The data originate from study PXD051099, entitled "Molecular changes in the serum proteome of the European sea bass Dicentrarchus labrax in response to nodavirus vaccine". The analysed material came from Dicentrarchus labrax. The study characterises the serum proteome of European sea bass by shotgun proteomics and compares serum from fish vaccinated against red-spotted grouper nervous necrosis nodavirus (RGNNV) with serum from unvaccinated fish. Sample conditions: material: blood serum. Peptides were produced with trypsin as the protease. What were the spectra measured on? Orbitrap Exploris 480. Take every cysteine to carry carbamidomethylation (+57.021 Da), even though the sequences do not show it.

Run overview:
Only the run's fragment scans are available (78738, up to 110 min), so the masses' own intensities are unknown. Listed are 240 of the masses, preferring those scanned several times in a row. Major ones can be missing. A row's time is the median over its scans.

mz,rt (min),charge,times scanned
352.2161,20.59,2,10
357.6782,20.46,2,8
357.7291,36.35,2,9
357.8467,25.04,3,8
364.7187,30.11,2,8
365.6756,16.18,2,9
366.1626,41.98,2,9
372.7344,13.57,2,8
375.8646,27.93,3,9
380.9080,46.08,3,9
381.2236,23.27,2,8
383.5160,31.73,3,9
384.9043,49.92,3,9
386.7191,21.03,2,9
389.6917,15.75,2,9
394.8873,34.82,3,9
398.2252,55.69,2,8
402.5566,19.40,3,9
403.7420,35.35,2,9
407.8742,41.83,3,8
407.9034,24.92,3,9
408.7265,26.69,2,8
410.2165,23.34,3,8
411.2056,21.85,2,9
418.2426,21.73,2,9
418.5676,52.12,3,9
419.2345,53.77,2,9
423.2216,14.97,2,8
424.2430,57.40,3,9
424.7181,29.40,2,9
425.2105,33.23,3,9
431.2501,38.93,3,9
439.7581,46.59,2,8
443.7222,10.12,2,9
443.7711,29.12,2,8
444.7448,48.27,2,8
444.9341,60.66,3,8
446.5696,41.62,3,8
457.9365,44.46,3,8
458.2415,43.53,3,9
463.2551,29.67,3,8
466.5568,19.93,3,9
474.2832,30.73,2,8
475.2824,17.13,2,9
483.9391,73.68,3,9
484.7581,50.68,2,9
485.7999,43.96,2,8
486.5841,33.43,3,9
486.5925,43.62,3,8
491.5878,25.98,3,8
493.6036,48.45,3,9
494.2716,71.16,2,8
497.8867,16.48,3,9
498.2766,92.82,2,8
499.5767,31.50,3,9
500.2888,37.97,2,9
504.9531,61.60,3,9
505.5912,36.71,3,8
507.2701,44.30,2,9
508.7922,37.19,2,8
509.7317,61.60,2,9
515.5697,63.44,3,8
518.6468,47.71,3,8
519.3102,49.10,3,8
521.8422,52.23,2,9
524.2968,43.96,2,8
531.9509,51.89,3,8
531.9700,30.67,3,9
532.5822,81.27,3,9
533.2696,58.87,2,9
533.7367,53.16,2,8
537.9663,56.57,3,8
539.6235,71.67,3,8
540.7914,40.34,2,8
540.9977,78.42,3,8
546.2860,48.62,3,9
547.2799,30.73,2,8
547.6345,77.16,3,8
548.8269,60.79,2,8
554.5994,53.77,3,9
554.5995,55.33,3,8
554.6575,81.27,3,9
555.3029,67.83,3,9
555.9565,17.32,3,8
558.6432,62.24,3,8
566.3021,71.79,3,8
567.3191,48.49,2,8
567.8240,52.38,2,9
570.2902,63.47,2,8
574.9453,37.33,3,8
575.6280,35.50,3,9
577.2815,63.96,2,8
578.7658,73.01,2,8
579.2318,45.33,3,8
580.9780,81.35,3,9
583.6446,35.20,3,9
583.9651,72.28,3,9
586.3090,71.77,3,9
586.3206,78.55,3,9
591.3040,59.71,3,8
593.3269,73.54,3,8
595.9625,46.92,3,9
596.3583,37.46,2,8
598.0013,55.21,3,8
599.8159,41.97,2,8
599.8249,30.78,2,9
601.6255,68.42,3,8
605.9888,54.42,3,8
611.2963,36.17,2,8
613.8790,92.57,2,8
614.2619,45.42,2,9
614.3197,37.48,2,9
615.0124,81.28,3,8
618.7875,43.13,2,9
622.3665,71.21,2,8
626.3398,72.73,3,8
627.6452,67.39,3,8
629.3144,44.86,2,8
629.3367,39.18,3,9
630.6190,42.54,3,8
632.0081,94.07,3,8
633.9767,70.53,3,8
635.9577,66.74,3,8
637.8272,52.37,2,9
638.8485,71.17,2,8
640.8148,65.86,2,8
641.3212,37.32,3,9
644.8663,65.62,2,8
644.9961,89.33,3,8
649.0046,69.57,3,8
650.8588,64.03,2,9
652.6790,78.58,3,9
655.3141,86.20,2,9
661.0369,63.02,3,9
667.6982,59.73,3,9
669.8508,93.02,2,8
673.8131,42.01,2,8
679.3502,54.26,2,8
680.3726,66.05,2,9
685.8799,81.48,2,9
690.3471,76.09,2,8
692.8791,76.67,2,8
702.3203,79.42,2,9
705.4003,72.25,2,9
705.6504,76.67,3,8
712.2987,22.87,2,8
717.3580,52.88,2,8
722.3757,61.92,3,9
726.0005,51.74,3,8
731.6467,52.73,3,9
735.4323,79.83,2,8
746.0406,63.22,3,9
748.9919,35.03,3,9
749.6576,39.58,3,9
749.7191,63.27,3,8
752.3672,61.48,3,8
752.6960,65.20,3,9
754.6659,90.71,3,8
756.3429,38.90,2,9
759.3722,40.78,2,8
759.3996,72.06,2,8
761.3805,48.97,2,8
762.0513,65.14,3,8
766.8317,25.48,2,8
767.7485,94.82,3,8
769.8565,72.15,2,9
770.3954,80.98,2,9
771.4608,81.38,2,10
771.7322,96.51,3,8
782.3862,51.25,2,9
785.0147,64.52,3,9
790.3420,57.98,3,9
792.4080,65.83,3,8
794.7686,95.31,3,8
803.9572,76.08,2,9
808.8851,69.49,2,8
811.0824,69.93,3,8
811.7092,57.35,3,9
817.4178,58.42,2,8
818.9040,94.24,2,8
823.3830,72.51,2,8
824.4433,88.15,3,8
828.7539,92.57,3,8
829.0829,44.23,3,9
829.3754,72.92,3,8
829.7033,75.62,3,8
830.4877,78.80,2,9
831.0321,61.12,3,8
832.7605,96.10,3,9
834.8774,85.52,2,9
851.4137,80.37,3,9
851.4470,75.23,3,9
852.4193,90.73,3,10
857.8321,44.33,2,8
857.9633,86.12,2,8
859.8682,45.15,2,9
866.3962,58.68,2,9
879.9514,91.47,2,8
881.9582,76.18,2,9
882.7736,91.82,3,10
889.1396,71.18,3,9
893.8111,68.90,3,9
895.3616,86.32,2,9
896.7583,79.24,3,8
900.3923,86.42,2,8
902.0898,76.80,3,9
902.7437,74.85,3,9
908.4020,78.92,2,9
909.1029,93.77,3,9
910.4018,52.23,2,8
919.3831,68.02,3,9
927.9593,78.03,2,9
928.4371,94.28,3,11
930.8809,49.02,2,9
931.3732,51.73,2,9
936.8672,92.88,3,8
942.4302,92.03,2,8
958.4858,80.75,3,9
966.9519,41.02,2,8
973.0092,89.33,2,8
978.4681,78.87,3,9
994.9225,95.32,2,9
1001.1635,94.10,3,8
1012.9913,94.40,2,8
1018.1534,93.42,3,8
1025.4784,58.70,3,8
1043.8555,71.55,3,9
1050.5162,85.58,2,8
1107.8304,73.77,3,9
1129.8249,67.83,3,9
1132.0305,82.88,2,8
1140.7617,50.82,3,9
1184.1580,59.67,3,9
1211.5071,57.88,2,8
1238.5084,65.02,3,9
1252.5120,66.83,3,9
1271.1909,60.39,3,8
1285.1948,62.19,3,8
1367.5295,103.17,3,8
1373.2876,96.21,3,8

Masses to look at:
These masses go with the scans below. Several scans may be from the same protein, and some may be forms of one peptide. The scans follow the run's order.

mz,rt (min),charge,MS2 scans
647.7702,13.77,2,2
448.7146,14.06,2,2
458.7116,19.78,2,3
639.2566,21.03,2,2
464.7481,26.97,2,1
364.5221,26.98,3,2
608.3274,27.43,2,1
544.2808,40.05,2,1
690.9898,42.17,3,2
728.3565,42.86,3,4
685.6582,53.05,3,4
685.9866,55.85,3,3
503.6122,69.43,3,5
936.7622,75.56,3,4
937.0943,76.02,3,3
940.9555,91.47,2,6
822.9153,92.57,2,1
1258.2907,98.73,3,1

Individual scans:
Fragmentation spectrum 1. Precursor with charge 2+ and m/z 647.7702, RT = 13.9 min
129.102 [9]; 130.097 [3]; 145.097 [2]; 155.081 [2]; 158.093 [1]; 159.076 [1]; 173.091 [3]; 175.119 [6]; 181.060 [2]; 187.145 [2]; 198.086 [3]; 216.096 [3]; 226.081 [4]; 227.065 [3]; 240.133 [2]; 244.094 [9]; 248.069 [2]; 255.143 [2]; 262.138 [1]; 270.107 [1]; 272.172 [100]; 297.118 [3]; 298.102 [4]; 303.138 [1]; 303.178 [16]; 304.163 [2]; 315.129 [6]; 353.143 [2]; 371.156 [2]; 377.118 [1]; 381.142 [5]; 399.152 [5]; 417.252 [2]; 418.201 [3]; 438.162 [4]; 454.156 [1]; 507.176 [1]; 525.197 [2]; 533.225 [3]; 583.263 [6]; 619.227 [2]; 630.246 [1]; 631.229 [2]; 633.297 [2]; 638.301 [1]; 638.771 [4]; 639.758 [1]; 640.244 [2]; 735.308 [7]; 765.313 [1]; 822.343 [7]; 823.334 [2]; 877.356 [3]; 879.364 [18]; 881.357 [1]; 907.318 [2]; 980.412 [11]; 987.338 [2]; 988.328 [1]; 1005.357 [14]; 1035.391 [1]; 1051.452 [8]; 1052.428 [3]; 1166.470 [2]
Annotated peaks: 272.172 [y2+], 879.364 [y8+], 1005.357 [b10-H2O+], 980.412 [y9+], 244.094 [b2+], 1051.452 [y10+], 822.343 [y7+], 735.308 [y6+], 315.129 [b3+], 175.119 [y1+], 399.152 [b4-NH3+], 638.771 [prec-H2O++], 226.081 [b2-H2O+], 298.102 [b3-NH3+], 227.065 [b2-NH3+], 297.118 [b3-H2O+], 216.096 [a2+], 173.091 [internal-AT], 1166.470 [y11+], 248.069 [internal-SC], 255.143 [y2-NH3+], 145.097 [internal-AT-CO], 155.081 [internal-AT-H2O], 159.076 [internal-TG], 158.093 [y1-NH3+]
Candidate: QDATGSSCTDPR [99%]

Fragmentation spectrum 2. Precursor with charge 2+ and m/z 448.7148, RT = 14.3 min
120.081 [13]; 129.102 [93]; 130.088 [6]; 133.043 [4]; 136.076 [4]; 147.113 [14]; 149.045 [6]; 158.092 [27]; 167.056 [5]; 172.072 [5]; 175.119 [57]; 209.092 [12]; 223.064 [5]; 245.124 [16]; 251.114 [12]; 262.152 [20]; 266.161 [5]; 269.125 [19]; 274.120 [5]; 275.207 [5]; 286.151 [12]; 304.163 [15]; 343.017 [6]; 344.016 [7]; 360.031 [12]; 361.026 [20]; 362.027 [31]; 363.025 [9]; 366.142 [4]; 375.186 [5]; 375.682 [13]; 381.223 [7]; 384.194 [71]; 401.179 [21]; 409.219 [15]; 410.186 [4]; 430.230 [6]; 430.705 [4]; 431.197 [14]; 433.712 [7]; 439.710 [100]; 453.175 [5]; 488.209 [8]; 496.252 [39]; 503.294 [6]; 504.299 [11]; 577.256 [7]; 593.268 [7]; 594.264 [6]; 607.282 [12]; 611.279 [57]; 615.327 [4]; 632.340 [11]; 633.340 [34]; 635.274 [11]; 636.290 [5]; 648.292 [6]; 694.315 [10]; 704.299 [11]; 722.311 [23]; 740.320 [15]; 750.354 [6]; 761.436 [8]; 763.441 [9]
Annotated peaks: 439.710 [prec-H2O++], 384.194 [y6++], 175.119 [y1+], 611.279 [y5+], 496.252 [y4+], 158.092 [y1-NH3+], 722.311 [b6+], 401.179 [b3+], 262.152 [y2+], 269.125 [b2-NH3+], 245.124 [y2-NH3+], 409.219 [y3+], 375.682 [y6-NH3++], 120.081 [imm. F], 286.151 [b2+], 607.282 [a5+], 704.299 [b6-H2O+], 635.274 [b5+], 694.315 [a6+], 488.209 [b4+], 593.268 [y5-H2O+], 750.354 [y6-NH3+], 375.186 [y6-H2O++]
Candidate: ERDSFSR [99%]

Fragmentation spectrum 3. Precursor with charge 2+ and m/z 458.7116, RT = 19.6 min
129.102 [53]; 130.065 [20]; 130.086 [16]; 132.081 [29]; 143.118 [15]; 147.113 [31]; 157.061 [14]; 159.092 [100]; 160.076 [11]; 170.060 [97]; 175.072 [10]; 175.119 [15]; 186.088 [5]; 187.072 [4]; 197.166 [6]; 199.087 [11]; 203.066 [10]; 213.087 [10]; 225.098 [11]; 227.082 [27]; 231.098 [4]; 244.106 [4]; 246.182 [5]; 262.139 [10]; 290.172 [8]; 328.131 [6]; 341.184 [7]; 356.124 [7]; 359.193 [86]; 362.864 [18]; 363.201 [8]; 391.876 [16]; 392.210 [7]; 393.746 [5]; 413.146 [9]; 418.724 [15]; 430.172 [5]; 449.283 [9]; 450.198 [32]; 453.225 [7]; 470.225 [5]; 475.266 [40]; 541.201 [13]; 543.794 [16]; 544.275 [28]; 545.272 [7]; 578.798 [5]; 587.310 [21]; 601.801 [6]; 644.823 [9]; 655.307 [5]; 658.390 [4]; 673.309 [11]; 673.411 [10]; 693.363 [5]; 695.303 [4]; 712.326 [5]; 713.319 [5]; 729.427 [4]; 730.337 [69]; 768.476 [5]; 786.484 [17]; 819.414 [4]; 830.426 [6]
Annotated peaks: 159.092 [imm. W], 359.193 [y3+], 730.337 [y7+], 129.102 [y1-H2O+], 450.198 [prec-NH3++], 147.113 [y1+], 544.275 [y5+], 130.086 [y1-NH3+], 541.201 [b5-NH3+], 673.309 [y6+], 213.087 [internal-PD], 262.139 [y2+], 341.184 [y3-H2O+], 430.172 [b4+], 186.088 [internal-GQ], 655.307 [y6-H2O+], 470.225 [y4-NH3+], 712.326 [y7-H2O+], 187.072 [internal-GE], 244.106 [b2+]
Candidate: WGEGQPDK [99%]

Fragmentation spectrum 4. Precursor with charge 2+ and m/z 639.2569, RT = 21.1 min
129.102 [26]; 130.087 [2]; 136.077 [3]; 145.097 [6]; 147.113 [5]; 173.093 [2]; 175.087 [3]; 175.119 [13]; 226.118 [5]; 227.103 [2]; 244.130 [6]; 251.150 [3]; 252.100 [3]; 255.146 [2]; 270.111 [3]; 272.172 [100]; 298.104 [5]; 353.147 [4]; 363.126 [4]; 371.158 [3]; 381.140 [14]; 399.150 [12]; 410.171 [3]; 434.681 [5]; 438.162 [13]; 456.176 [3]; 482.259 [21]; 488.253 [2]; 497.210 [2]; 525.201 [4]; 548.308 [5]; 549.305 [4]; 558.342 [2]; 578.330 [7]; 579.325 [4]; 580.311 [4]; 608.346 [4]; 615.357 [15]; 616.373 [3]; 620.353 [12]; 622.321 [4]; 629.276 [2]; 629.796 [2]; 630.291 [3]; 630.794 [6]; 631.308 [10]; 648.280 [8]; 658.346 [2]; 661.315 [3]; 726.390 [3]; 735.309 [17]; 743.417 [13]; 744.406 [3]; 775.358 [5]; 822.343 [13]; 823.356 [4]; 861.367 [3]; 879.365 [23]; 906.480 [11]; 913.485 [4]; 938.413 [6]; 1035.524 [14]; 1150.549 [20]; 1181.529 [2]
Relative to scan 1, the neutral mass is about 17.03 Da lighter. Shared peaks include scan 1's y1+, y2+, y6+, y7+ and y8+. Shifted by that mass: scan 1's b3+ to 298.104.
Annotated peaks: 272.172 [y2+], 879.365 [y8+], 735.309 [y6+], 381.140 [b4-H2O+], 175.119 [y1+], 438.162 [b5-H2O+], 822.343 [y7+], 399.150 [b4+], 648.280 [y5+], 145.097 [internal-AT-CO], 298.104 [b3+], 525.201 [b6-H2O+], 371.158 [a4+], 270.111 [a3+], 456.176 [b5+], 173.093 [internal-AT], 255.146 [y2-NH3+], 488.253 [y4+]
Candidate: [-17.0265]-QDATGSSCTDPR [99%]

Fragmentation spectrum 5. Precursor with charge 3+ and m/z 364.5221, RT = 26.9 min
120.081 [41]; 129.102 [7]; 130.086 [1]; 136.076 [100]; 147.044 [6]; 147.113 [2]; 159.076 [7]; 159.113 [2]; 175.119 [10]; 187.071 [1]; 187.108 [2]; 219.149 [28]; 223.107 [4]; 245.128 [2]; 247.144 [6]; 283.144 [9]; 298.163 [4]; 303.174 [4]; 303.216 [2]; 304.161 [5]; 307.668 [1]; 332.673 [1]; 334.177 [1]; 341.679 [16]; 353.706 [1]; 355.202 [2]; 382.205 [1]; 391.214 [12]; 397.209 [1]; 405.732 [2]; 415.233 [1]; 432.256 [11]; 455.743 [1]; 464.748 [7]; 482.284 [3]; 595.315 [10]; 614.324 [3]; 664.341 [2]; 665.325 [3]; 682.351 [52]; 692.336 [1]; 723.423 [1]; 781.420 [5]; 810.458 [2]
Annotated peaks: 136.076 [imm. Y], 682.351 [y5+], 120.081 [imm. F], 219.149 [internal-FV-CO], 341.679 [y5++], 391.214 [y6++], 432.256 [y3+], 595.315 [y4+], 175.119 [y1+], 283.144 [a2+], 464.748 [y7++], 247.144 [internal-FV], 781.420 [y6+], 304.161 [y2+], 298.163 [y4++], 665.325 [y5-NH3+], 187.108 [internal-VS], 159.113 [internal-VS-CO], 664.341 [y5-H2O+], 334.177 [internal-FVS], 332.673 [y5-H2O++], 455.743 [y7-H2O++], 415.233 [y3-NH3+]
Candidate: YFVSYKER [99%]

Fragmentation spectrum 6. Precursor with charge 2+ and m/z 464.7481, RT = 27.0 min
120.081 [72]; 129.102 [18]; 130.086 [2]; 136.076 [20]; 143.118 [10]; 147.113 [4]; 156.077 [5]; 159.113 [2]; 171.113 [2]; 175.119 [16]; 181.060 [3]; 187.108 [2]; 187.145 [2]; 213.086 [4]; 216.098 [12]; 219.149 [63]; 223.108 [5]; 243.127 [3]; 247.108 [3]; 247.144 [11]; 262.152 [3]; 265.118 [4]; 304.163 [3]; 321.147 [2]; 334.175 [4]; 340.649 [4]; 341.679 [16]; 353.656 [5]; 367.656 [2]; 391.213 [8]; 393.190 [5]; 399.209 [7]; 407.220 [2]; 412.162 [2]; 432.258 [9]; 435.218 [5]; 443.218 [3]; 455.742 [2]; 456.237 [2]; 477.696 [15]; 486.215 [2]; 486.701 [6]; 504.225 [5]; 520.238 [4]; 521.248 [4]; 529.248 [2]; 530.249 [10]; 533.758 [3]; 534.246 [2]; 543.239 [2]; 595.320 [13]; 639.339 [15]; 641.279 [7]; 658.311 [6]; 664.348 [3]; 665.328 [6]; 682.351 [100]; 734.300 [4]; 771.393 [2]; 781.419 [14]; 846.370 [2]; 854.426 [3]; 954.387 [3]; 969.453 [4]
Relative to scan 5, this peptide measures about 163.06 Da lighter. Shared peaks include that scan's y1+, y2+, y3+, y4+, y5+, y5++, y6+ and y6++.
Annotated peaks: 682.351 [y5+], 120.081 [imm. F], 219.149 [a2+], 136.076 [imm. Y], 341.679 [y5++], 175.119 [y1+], 781.419 [y6+], 595.320 [y4+], 247.144 [b2+], 432.258 [y3+], 391.213 [y6++], 665.328 [y5-NH3+], 334.175 [b3+], 304.163 [y2+], 664.348 [y5-H2O+], 456.237 [prec-NH3++], 159.113 [internal-VS-CO], 187.108 [internal-VS], 455.742 [prec-H2O++]
Candidate: FVSYKER [99%]

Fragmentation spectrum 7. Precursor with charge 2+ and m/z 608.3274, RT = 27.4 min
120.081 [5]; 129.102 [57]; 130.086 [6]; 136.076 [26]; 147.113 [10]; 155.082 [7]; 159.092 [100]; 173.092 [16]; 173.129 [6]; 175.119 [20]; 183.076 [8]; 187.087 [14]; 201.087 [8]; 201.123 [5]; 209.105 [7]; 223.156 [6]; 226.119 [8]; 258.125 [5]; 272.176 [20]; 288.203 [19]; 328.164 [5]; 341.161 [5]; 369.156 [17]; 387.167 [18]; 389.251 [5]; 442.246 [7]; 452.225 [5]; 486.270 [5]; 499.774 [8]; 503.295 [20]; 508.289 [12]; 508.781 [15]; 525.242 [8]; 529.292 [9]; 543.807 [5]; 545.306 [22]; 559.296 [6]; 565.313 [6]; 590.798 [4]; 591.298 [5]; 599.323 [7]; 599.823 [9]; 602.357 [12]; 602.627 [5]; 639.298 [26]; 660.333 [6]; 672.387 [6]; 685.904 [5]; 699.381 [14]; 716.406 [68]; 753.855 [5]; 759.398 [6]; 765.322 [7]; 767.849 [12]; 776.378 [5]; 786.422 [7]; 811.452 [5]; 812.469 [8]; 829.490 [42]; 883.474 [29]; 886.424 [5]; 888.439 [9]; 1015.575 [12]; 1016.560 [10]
Annotated peaks: 159.092 [imm. W], 716.406 [y6+], 129.102 [y1-H2O+], 829.490 [y7+], 503.295 [y4+], 387.167 [b3+], 369.156 [b3-H2O+], 173.092 [a2+], 699.381 [y6-NH3+], 508.289 [y8++], 1015.575 [y8+], 602.357 [y5+], 147.113 [y1+], 599.823 [prec-H2O++ 13C], 201.087 [b2+], 812.469 [y7-NH3+], 499.774 [y8-NH3++], 183.076 [b2-H2O+], 599.323 [prec-H2O++], 130.086 [y1-NH3+], 543.807 [y9++], 389.251 [y3+], 258.125 [internal-AW], 328.164 [internal-NVN], 486.270 [y4-NH3+]
Candidate: EAWINVNNKK [99%]
Another precursor seems to contribute: DKAHIVFKPNLQQQR, 3+, precursor 608.01. Ions: 175.119 [y1+], 452.225 [b4+], 559.296 [y4+], 565.313 [b5+], 786.422 [y6+], 811.452 [b7+], 883.474 [y7+]

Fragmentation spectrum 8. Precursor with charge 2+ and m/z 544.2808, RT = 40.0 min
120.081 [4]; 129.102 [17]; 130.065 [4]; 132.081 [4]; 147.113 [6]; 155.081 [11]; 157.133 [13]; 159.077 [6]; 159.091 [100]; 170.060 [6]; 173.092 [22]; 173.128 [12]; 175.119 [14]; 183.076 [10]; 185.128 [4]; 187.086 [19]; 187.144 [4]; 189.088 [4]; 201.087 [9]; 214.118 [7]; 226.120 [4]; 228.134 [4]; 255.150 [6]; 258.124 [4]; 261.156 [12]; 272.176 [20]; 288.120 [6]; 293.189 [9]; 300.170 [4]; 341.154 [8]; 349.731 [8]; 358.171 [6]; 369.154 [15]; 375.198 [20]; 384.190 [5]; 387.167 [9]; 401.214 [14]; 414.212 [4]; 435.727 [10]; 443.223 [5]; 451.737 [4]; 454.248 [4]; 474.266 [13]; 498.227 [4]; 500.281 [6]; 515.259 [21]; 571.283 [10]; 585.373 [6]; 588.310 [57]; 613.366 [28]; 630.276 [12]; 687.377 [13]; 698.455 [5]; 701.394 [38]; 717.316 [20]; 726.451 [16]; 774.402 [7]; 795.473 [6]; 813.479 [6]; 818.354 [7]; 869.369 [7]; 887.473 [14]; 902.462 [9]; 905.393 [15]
Relative to scan 7, this peptide measures about 128.09 Da lighter. Shared peaks include that scan's b2+, b3+ and y1+. Shifted by that mass: scan 7's y3+ to 261.156 (y2+ here), y4+ to 375.198 (y3+ here), y5+ to 474.266 (y4+ here), y6+ to 588.310 (y5+ here), y7+ to 701.394 (y6+ here).
Annotated peaks: 159.091 [imm. W], 588.310 [y5+], 701.394 [y6+], 173.092 [a2+], 375.198 [y3+], 272.176 [internal-WI-CO], 129.102 [y1-H2O+], 369.154 [b3-H2O+], 887.473 [y7+], 474.266 [y4+], 261.156 [y2+], 571.283 [y5-NH3+], 183.076 [b2-H2O+], 435.727 [y7-NH3++], 201.087 [b2+], 387.167 [b3+], 214.118 [internal-NV], 358.171 [y3-NH3+], 147.113 [y1+], 300.170 [internal-WI], 258.124 [internal-AW], 228.134 [internal-IN], 414.212 [internal-WIN]
Candidate: EAWINVNNK [99%]
Another precursor seems to contribute: TLRELISTSDNPER, 3+, precursor 544.28. Ions: 175.119 [y1+], 401.214 [y3+], 500.281 [b4+], 515.259 [y4+], 613.366 [b5+], 717.316 [y6+], 726.451 [b6+], 813.479 [b7+], 905.393 [y8+]

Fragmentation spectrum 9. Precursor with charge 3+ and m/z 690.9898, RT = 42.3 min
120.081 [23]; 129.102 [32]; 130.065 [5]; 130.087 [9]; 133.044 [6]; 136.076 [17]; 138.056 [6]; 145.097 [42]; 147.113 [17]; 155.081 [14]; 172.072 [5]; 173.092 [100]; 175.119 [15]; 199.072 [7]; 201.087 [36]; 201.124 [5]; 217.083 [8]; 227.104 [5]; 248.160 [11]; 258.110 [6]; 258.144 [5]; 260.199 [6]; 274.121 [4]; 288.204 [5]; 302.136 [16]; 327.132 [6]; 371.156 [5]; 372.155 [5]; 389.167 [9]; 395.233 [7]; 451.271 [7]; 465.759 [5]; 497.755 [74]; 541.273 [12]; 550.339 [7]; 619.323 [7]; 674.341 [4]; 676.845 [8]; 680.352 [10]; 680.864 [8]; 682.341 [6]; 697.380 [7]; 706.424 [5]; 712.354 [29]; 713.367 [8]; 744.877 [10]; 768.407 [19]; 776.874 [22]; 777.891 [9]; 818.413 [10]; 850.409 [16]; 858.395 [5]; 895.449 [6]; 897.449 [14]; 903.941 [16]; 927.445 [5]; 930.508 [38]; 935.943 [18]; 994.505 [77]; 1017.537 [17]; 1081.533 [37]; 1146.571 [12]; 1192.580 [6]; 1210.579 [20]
Annotated peaks: 173.092 [a2+], 201.087 [b2+], 129.102 [y1-H2O+], 712.354 [y12++], 120.081 [imm. F], 776.874 [y13++], 935.943 [y16++], 147.113 [y1+], 850.409 [y14++], 903.941 [y16-CH4SO++], 248.160 [y2+], 818.413 [y14-CH4SO++], 744.877 [y13-CH4SO++], 680.352 [y12-CH4SO++], 130.087 [y1-NH3+], 676.845 [y11++], 619.323 [y10++], 395.233 [y3+], 258.110 [b3+], 706.424 [y6+], 372.155 [b4+]
Candidate: AEGNFEADM[+15.9949]NNRPLTFTK [99%]
Another precursor seems to contribute: TAESPEAM[+15.9949]VYLR, 2+, precursor 691.83. Ions: 175.119 [y1+], 288.204 [y2+], 302.136 [b3+], 389.167 [b4+], 550.339 [y4+], 768.407 [y6+], 897.449 [y7+], 994.505 [y8+], 1081.533 [y9+], 1210.579 [y10+]

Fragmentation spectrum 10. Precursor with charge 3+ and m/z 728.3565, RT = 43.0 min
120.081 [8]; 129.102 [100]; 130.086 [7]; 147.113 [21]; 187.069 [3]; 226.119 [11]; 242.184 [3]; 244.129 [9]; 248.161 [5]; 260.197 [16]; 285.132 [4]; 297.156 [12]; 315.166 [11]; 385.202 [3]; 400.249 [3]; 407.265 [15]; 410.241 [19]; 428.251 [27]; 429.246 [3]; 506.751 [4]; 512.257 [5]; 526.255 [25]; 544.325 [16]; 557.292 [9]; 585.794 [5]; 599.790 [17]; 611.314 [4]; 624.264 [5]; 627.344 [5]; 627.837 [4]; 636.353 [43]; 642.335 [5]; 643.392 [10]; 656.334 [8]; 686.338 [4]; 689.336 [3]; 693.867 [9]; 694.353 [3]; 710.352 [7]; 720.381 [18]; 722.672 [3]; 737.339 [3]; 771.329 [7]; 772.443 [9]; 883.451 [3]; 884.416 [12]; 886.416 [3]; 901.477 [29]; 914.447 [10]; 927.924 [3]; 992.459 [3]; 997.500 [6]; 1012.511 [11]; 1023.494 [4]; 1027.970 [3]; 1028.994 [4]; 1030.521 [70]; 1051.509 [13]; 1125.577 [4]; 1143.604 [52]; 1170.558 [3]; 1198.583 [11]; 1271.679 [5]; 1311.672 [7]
Annotated peaks: 129.102 [y1-H2O+], 147.113 [y1+], 120.081 [imm. F], 130.086 [y1-NH3+], 248.161 [y2+], 611.314 [y10++], 927.924 [y16++], 992.459 [y17++], 722.672 [prec-NH3+++], 1027.970 [y18++], 886.416 [b16-NH3++]
Candidate: KAEGNFEADMNNRPLTFTK [90%]

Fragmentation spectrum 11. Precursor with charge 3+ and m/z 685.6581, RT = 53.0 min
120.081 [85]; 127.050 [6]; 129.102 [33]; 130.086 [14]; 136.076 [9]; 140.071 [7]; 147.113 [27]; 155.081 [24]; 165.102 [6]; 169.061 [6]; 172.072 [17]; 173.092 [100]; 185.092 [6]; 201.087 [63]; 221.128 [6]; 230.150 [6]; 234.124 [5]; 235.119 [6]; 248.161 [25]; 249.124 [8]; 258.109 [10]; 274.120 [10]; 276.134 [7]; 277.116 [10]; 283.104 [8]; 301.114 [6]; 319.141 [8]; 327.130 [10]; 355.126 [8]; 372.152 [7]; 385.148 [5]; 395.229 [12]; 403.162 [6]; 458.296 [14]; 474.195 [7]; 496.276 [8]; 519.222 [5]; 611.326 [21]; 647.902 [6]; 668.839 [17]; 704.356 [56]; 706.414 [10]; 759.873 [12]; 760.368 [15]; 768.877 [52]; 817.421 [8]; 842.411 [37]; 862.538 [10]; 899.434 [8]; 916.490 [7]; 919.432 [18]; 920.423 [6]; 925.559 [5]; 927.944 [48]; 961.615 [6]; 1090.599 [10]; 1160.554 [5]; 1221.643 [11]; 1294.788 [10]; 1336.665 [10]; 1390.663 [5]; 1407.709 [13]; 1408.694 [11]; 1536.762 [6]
Against scan 9, the neutral mass is about 16.00 Da lighter. Shared peaks include scan 9's b2+, b3+, b4+, y1+, y2+, y3+ and y6+. Shifted by that mass, divided by the ion's charge: scan 9's y10++ to 611.326, y11++ to 668.839, y12++ to 704.356, y13++ to 768.877, y14++ to 842.411.
Annotated peaks: 173.092 [a2+], 120.081 [imm. F], 201.087 [b2+], 704.356 [y12++], 768.877 [y13++], 927.944 [y16++], 842.411 [y14++], 129.102 [y1-H2O+], 147.113 [y1+], 248.161 [y2+], 611.326 [y10++], 919.432 [y16-NH3++], 668.839 [y11++], 172.072 [internal-GN], 760.368 [y13-NH3++], 130.086 [y1-NH3+], 1407.709 [y12+], 395.229 [y3+], 759.873 [y13-H2O++], 1221.643 [y10+], 277.116 [internal-FE], 706.414 [y6+], 258.109 [b3+], 1336.665 [y11+], 1090.599 [y9+], 283.104 [internal-EGN-H2O], 249.124 [internal-TF], 496.276 [y4+], 899.434 [y15++], 319.141 [internal-GNF], 355.126 [b4-NH3+], 372.152 [b4+], 221.128 [internal-TF-CO], 1536.762 [y13+], 301.114 [internal-EGN], 230.150 [y2-H2O+], 519.222 [b5+]
Candidate: AEGNFEADMNNRPLTFTK [99%]

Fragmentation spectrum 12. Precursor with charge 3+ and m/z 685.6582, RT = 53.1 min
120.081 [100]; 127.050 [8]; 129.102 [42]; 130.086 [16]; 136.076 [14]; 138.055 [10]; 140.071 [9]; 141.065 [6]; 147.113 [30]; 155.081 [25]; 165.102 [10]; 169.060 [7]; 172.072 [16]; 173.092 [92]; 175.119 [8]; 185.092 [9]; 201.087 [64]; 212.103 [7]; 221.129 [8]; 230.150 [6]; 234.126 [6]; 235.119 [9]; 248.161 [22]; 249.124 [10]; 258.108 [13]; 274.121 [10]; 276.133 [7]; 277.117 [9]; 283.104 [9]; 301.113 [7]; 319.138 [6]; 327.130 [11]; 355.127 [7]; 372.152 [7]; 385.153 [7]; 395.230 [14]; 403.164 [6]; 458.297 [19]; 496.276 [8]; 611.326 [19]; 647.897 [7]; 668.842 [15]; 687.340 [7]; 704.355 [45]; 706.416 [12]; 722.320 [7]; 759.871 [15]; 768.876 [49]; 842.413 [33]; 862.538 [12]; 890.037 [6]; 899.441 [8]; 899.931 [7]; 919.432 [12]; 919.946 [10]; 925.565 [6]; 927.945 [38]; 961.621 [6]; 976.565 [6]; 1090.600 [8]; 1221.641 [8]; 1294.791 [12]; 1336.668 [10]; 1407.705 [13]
The same precursor as scan 11 and at about the same time. Recurring here: that scan's y11+, y11++, y12+, y12++, y13++, y14++, y15++ and y16++.
Annotated peaks: 120.081 [imm. F], 173.092 [a2+], 201.087 [b2+], 768.876 [y13++], 704.355 [y12++], 129.102 [y1-H2O+], 927.945 [y16++], 842.413 [y14++], 147.113 [y1+], 248.161 [y2+], 611.326 [y10++], 130.086 [y1-NH3+], 172.072 [internal-GN], 668.842 [y11++], 759.871 [y13-H2O++], 395.230 [y3+], 1407.705 [y12+], 258.108 [b3+], 919.432 [y16-NH3++], 706.416 [y6+], 1336.668 [y11+], 249.124 [internal-TF], 283.104 [internal-EGN-H2O], 277.117 [internal-FE], 496.276 [y4+], 899.441 [y15++], 1090.600 [y9+], 1221.641 [y10+], 221.129 [internal-TF-CO], 355.127 [b4-NH3+], 301.113 [internal-EGN], 372.152 [b4+], 976.565 [y8+], 230.150 [y2-H2O+], 319.138 [internal-GNF]
Candidate: AEGNFEADMNNRPLTFTK [99%]

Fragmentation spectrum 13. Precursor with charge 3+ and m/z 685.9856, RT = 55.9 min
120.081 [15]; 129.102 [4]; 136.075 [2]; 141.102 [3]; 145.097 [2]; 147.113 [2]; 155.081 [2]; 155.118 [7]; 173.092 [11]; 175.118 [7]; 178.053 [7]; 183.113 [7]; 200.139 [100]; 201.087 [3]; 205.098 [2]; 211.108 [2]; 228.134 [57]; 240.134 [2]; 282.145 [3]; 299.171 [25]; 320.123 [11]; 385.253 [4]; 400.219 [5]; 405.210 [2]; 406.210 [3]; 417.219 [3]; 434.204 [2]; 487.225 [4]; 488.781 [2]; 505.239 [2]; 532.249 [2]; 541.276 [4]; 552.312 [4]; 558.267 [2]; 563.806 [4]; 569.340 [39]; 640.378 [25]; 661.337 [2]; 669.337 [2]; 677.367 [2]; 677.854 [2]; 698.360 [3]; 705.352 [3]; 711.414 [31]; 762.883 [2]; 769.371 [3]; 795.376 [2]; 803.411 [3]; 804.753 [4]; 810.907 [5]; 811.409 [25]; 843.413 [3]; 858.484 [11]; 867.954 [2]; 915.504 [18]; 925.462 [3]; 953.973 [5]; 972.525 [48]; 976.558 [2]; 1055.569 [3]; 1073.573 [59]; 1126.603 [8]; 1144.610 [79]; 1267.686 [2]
Annotated peaks: 1073.573 [y9-H2O+], 120.081 [imm. F], 173.092 [a2+], 129.102 [y1-H2O+], 201.087 [b2+], 769.371 [y13++], 147.113 [y1+], 669.337 [y11++], 488.781 [y8++], 976.558 [y8+]
Candidate: AEGNFEADMN[+0.9840]NRPLTFTK [35%] or something unlisted [65%]

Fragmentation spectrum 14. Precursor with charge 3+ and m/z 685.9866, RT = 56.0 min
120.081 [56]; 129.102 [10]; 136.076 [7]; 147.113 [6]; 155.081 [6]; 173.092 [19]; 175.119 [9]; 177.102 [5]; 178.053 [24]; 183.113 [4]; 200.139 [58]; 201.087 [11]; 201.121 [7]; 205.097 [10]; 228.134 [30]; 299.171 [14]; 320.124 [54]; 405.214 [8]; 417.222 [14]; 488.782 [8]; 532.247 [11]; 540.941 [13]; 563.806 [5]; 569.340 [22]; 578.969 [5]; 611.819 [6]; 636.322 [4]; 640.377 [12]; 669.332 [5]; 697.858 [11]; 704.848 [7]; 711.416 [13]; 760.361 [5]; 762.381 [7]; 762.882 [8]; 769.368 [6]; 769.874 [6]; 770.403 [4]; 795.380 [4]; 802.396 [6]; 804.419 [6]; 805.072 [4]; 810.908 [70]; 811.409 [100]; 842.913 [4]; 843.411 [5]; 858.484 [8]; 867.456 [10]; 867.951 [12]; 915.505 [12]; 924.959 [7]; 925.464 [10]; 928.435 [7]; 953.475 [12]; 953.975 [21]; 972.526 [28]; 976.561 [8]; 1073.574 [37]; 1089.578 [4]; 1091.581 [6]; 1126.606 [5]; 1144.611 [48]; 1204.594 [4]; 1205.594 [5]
Relative to scan 12, this peptide measures about 0.99 Da heavier. The peaks in common include that scan's b2+, y1+ and y8+. Moved by the same mass, divided by the ion's charge: that scan's y9+ to 1091.581, y10++ to 611.819, y11++ to 669.332, y12++ to 704.848, y13++ to 769.368.
Annotated peaks: 120.081 [imm. F], 1073.574 [y9-H2O+], 173.092 [a2+], 201.087 [b2+], 129.102 [y1-H2O+], 488.782 [y8++], 976.561 [y8+], 704.848 [y12++], 928.435 [y16++], 147.113 [y1+], 769.874 [y13++ 13C], 769.368 [y13++], 1091.581 [y9+], 611.819 [y10++], 843.411 [y14++ 13C], 760.361 [y13-H2O++], 1205.594 [y10-NH3+], 669.332 [y11++], 842.913 [y14++]
Candidate: AEGNFEADMN[+0.9840]NRPLTFTK [95%]

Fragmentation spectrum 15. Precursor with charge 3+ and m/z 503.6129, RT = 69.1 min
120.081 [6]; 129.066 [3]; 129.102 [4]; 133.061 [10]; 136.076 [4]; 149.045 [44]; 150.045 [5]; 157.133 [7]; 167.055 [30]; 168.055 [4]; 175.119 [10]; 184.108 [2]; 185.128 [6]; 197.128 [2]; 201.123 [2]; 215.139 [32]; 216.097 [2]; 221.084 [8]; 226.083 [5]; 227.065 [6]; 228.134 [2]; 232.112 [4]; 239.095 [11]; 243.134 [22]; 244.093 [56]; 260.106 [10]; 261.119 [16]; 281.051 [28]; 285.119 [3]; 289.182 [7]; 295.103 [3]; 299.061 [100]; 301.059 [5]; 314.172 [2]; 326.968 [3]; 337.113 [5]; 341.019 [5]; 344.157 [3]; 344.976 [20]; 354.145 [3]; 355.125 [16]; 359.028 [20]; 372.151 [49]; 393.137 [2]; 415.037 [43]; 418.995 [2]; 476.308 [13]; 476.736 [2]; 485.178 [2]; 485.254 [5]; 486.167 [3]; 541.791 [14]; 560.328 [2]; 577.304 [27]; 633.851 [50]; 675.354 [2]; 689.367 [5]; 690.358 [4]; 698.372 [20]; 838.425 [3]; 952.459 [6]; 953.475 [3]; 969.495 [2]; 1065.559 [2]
Annotated peaks: 633.851 [y10++], 215.139 [a2+], 577.304 [y9++], 243.134 [b2+], 698.372 [y11++], 541.791 [y8++], 175.119 [y1+], 289.182 [y4++], 952.459 [y7-NH3+], 120.081 [imm. F], 689.367 [y11-H2O++], 136.076 [imm. Y], 838.425 [y6-NH3+], 675.354 [y5-NH3+], 314.172 [internal-ELA], 969.495 [y7+], 476.736 [y7-NH3++], 393.137 [internal-NYD], 560.328 [y4-NH3+]
Candidate: LELAINYDFVRR [99%]

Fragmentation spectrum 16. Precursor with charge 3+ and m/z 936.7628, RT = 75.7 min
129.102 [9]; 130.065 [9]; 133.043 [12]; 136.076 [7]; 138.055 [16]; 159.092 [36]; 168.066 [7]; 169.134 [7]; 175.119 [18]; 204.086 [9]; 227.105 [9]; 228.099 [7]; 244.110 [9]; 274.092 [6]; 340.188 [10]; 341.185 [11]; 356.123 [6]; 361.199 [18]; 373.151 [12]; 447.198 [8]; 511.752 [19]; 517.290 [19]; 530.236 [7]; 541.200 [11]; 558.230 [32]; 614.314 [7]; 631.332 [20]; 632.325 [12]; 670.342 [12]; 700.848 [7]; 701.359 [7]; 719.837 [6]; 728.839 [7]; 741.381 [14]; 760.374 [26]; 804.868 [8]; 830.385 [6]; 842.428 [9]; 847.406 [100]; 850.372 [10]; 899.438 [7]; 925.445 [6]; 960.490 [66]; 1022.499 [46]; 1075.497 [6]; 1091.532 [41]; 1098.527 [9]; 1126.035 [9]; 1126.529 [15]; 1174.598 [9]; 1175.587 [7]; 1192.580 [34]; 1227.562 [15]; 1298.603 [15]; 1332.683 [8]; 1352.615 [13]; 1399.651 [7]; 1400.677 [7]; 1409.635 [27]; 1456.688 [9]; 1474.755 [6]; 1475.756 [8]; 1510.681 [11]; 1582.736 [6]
Annotated peaks: 847.406 [y7+], 960.490 [y8+], 1091.532 [y9+], 159.092 [imm. W], 1192.580 [y10+], 558.230 [b5+], 1409.635 [y12+], 760.374 [y6+], 631.332 [y5+], 517.290 [y4+], 361.199 [y2+], 175.119 [y1+], 1298.603 [b12+], 1126.529 [y20++ 13C], 1227.562 [b11+], 1352.615 [y11+], 373.151 [b3+], 133.043 [imm. C(cam)], 670.342 [internal-PDKSIE], 341.185 [internal-PDK], 541.200 [b5-NH3+], 1510.681 [y13+], 850.372 [b16-H2O++], 1098.527 [b10+], 1126.035 [y20++], 244.110 [b2+], 530.236 [a5+], 1399.651 [b13+], 728.839 [b14++], 719.837 [b14-H2O++], 830.385 [y7-NH3+]
Candidate: WGEGQPDKSIEATGCTMLSENGVWR [99%]

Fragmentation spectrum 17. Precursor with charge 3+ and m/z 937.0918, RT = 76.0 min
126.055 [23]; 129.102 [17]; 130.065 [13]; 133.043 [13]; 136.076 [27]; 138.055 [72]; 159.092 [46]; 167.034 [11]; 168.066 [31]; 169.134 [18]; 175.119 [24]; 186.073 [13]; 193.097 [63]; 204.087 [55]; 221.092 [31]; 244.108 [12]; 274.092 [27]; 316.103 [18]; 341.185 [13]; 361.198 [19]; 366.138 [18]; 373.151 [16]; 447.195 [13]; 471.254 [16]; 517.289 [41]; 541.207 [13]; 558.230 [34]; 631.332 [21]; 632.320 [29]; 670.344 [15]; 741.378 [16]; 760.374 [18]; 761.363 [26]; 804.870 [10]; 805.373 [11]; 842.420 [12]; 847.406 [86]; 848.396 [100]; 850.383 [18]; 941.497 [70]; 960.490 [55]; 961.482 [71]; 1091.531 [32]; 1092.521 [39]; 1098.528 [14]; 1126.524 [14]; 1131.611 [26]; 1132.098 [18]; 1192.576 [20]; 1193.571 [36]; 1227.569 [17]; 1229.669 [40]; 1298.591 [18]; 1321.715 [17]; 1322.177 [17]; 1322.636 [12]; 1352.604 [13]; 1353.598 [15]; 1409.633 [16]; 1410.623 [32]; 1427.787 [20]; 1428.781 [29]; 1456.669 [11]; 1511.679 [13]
Relative to scan 16, this peptide measures about 0.99 Da heavier. Recurring here: that scan's b3+, b5+, b10+, b11+, b12+, y1+, y2+ and y4+. Moved by the same mass: scan 16's y5+ to 632.320, y6+ to 761.363, y7+ to 848.396, y8+ to 961.482, y9+ to 1092.521.
Annotated peaks: 848.396 [y7+], 961.482 [y8+], 159.092 [imm. W], 517.289 [y4+], 1092.521 [y9+], 1193.571 [y10+], 558.230 [b5+], 1410.623 [y12+], 632.320 [y5+], 761.363 [y6+], 175.119 [y1+], 361.198 [y2+], 1298.591 [b12+], 850.383 [b16-H2O++], 1227.569 [b11+], 373.151 [b3+], 1353.598 [y11+], 670.344 [internal-PDKSIE], 1126.524 [y20++], 1098.528 [b10+], 1511.679 [y13+], 133.043 [imm. C(cam)], 541.207 [b5-NH3+], 341.185 [internal-PDK], 244.108 [b2+], 1456.669 [b14+]
Candidate: WGEGQPDKSIEATGCTMLSEN[+0.9840]GVWR [95%]

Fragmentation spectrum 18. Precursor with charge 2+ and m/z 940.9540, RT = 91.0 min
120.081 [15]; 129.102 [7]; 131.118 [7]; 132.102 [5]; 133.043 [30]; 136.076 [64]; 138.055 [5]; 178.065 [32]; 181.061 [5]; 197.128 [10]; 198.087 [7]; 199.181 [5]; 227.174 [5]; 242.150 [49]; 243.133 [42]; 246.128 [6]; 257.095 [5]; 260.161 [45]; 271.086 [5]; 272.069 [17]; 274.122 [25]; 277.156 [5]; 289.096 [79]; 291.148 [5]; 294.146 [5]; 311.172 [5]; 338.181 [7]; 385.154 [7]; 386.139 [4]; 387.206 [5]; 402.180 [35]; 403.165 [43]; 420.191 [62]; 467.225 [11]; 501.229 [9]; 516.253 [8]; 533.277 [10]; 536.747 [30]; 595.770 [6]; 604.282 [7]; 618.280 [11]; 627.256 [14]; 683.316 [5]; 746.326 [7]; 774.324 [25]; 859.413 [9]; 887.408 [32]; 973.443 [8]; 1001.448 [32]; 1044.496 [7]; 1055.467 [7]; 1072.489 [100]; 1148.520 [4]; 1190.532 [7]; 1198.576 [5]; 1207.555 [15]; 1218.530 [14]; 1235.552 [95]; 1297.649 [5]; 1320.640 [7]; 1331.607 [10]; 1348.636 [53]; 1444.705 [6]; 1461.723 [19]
Annotated peaks: 1072.489 [b9+], 1235.552 [b10+], 289.096 [internal-CQ], 136.076 [imm. Y], 420.191 [y3+], 1348.636 [b11+], 242.150 [y2-H2O+], 260.161 [y2+], 403.165 [y3-NH3+], 243.133 [y2-NH3+], 402.180 [y3-H2O+], 1001.448 [b8+], 887.408 [b7+], 536.747 [b9++], 133.043 [imm. C(cam)], 274.122 [internal-IC], 774.324 [b6+], 1461.723 [b12+], 1207.555 [a10+], 120.081 [imm. F], 1218.530 [b10-NH3+], 627.256 [b5+], 467.225 [b4+], 618.280 [b10++], 1331.607 [b11-NH3+], 533.277 [y4+], 501.229 [b8++], 859.413 [a7+], 516.253 [y4-NH3+], 746.326 [a6+], 1320.640 [a11+], 1055.467 [b9-NH3+], 1044.496 [a9+], 338.181 [b3+], 1444.705 [b12-NH3+], 246.128 [internal-IC-CO], 132.102 [y1+], 387.206 [internal-IIC], 199.181 [internal-II-CO], 277.156 [internal-YI], 227.174 [internal-II]
Candidate: VTHECFLNAYIICQL [99%]

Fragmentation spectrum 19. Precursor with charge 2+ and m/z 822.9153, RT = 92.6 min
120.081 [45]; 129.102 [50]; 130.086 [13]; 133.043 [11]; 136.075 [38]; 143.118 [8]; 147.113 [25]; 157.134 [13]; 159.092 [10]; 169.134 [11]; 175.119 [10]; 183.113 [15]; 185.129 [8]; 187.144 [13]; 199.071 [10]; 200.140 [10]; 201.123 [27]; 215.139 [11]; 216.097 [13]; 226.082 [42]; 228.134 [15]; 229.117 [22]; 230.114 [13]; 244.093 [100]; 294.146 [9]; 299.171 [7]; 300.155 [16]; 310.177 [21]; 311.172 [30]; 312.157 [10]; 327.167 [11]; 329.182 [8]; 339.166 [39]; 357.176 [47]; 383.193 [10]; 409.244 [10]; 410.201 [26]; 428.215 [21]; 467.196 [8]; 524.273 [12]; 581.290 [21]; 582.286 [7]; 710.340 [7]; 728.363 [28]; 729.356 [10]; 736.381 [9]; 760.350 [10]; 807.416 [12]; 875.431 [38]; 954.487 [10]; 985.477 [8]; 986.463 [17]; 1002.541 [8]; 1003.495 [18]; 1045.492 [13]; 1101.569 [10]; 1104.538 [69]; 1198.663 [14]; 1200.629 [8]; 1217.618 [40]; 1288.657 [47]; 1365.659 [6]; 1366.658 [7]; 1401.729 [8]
Annotated peaks: 244.093 [b2+], 1104.538 [y9+], 129.102 [y1-H2O+], 357.176 [b3+], 1288.657 [y11+], 120.081 [imm. F], 226.082 [b2-H2O+], 1217.618 [y10+], 339.166 [b3-H2O+], 136.075 [imm. Y], 875.431 [y7+], 728.363 [y6+], 410.201 [b4-H2O+], 147.113 [y1+], 581.290 [y5+], 310.177 [y2+], 428.215 [b4+], 1003.495 [y8+], 986.463 [y8-NH3+], 228.134 [internal-NI], 216.097 [a2+], 130.086 [y1-NH3+], 230.114 [internal-TQ], 157.134 [internal-IA-CO], 187.144 [internal-LT-CO], 524.273 [y4+], 215.139 [internal-LT], 200.140 [internal-NI-CO], 409.244 [y3+], 467.196 [internal-FFGD], 985.477 [y8-H2O+], 329.182 [a3+], 185.129 [internal-IA], 1401.729 [y12+], 299.171 [internal-NIA]
Candidate: ENIALTQFFGDVYK [99%]

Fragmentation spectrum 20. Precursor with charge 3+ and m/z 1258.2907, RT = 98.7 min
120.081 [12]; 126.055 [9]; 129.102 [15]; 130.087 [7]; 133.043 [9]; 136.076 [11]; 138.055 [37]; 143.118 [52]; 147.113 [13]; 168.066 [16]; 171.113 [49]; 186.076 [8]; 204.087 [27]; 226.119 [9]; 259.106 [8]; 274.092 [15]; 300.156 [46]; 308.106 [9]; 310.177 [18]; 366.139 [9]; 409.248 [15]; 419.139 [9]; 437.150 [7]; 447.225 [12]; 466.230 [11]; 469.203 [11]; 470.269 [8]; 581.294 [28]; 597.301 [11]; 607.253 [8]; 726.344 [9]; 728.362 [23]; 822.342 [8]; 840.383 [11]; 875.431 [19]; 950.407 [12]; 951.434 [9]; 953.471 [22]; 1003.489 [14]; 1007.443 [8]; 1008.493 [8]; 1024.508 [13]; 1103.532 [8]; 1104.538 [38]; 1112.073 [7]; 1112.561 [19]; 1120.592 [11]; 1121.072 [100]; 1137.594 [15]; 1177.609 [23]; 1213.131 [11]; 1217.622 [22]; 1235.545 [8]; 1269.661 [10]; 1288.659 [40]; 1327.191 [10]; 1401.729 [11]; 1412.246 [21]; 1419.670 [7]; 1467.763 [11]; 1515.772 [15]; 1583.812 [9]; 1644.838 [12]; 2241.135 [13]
Against scan 19, the neutral mass is about 2128.03 Da heavier. Shared peaks include scan 19's y5+, y6+, y7+, y8+, y9+, y10+, y11+ and y12+.
Annotated peaks: 1121.072 [y19++], 143.118 [a2+], 171.113 [b2+], 300.156 [b3+], 1288.659 [y11+], 1104.538 [y9+], 581.294 [y5+], 1177.609 [y20++], 728.362 [y6+], 1217.622 [y10+], 1412.246 [y25++], 875.431 [y7+], 1112.561 [y19-NH3++], 310.177 [y2+], 1515.772 [y13+], 129.102 [y1-H2O+], 409.248 [y3+], 1003.489 [y8+], 147.113 [y1+], 2241.135 [y19+], 120.081 [imm. F], 447.225 [b4+], 950.407 [b8+], 1644.838 [y14+], 136.076 [imm. Y], 1467.763 [y26-NH3++], 1213.131 [y21++], 1401.729 [y12+], 597.301 [internal-PQNEK], 469.203 [internal-PQNE], 1269.661 [y22++], 1327.191 [y23++], 1583.812 [y28++], 133.043 [imm. C(cam)], 308.106 [internal-FC], 226.119 [internal-PQ], 419.139 [internal-EFC-H2O], 726.344 [internal-PQNEKE], 822.342 [b7+], 1008.493 [y17++], 607.253 [b5+], 1007.443 [b9+], 1235.545 [b11+], 437.150 [internal-EFC], 1419.670 [b13+], 130.087 [y1-NH3+], 1112.073 [y19-H2O++]
Candidate: AVEFCSQQGLDLALPQNEKENIALTQFFGDVYK [99%]

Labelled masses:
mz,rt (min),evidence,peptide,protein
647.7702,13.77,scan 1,QDATGSSCTDPR,C-type lectin domain-containing protein (A0A8C4DMR5)
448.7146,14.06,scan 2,ERDSFSR,C-type lectin domain-containing protein (A0A8C4DMR5)
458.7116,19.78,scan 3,WGEGQPDK,C-type lectin domain-containing protein (A0A8C4DMR5)
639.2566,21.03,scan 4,[-17.0265]-QDATGSSCTDPR,C-type lectin domain-containing protein (A0A8C4DMR5)
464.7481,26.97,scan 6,FVSYKER,C-type lectin domain-containing protein (A0A8C4DMR5)
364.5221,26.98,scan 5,YFVSYKER,C-type lectin domain-containing protein (A0A8C4DMR5)
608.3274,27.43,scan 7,EAWINVNNKK,C-type lectin domain-containing protein (A0A8C4DMR5)
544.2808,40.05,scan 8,EAWINVNNK,C-type lectin domain-containing protein (A0A8C4DMR5)
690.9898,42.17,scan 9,AEGNFEADM[+15.9949]NNRPLTFTK,C-type lectin domain-containing protein (A0A8C4DMR5)
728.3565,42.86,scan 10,KAEGNFEADMNNRPLTFTK,C-type lectin domain-containing protein (A0A8C4DMR5)
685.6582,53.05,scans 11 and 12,AEGNFEADMNNRPLTFTK,C-type lectin domain-containing protein (A0A8C4DMR5)
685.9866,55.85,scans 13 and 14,AEGNFEADMN[+0.9840]NRPLTFTK,C-type lectin domain-containing protein (A0A8C4DMR5)
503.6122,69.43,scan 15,LELAINYDFVRR,C-type lectin domain-containing protein (A0A8C4DMR5)
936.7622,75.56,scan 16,WGEGQPDKSIEATGCTMLSENGVWR,C-type lectin domain-containing protein (A0A8C4DMR5)
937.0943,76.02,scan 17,WGEGQPDKSIEATGCTMLSEN[+0.9840]GVWR,C-type lectin domain-containing protein (A0A8C4DMR5)
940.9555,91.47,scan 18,VTHECFLNAYIICQL,C-type lectin domain-containing protein (A0A8C4DMR5)
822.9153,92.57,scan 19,ENIALTQFFGDVYK,C-type lectin domain-containing protein (A0A8C4DMR5)
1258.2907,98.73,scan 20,AVEFCSQQGLDLALPQNEKENIALTQFFGDVYK,C-type lectin domain-containing protein (A0A8C4DMR5)

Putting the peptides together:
- Scans 1, 2, 3, 4, 5, 6, 7, 8, 9, 10, 11, 12, 14, 15, 16, 17, 18, 19 and 20: 14 peptides of C-type lectin domain-containing protein (A0A8C4DMR5). These scans cover residues 114-125, 130-141 and 146-259 of its 259 residues. Scan 13 may belong here too.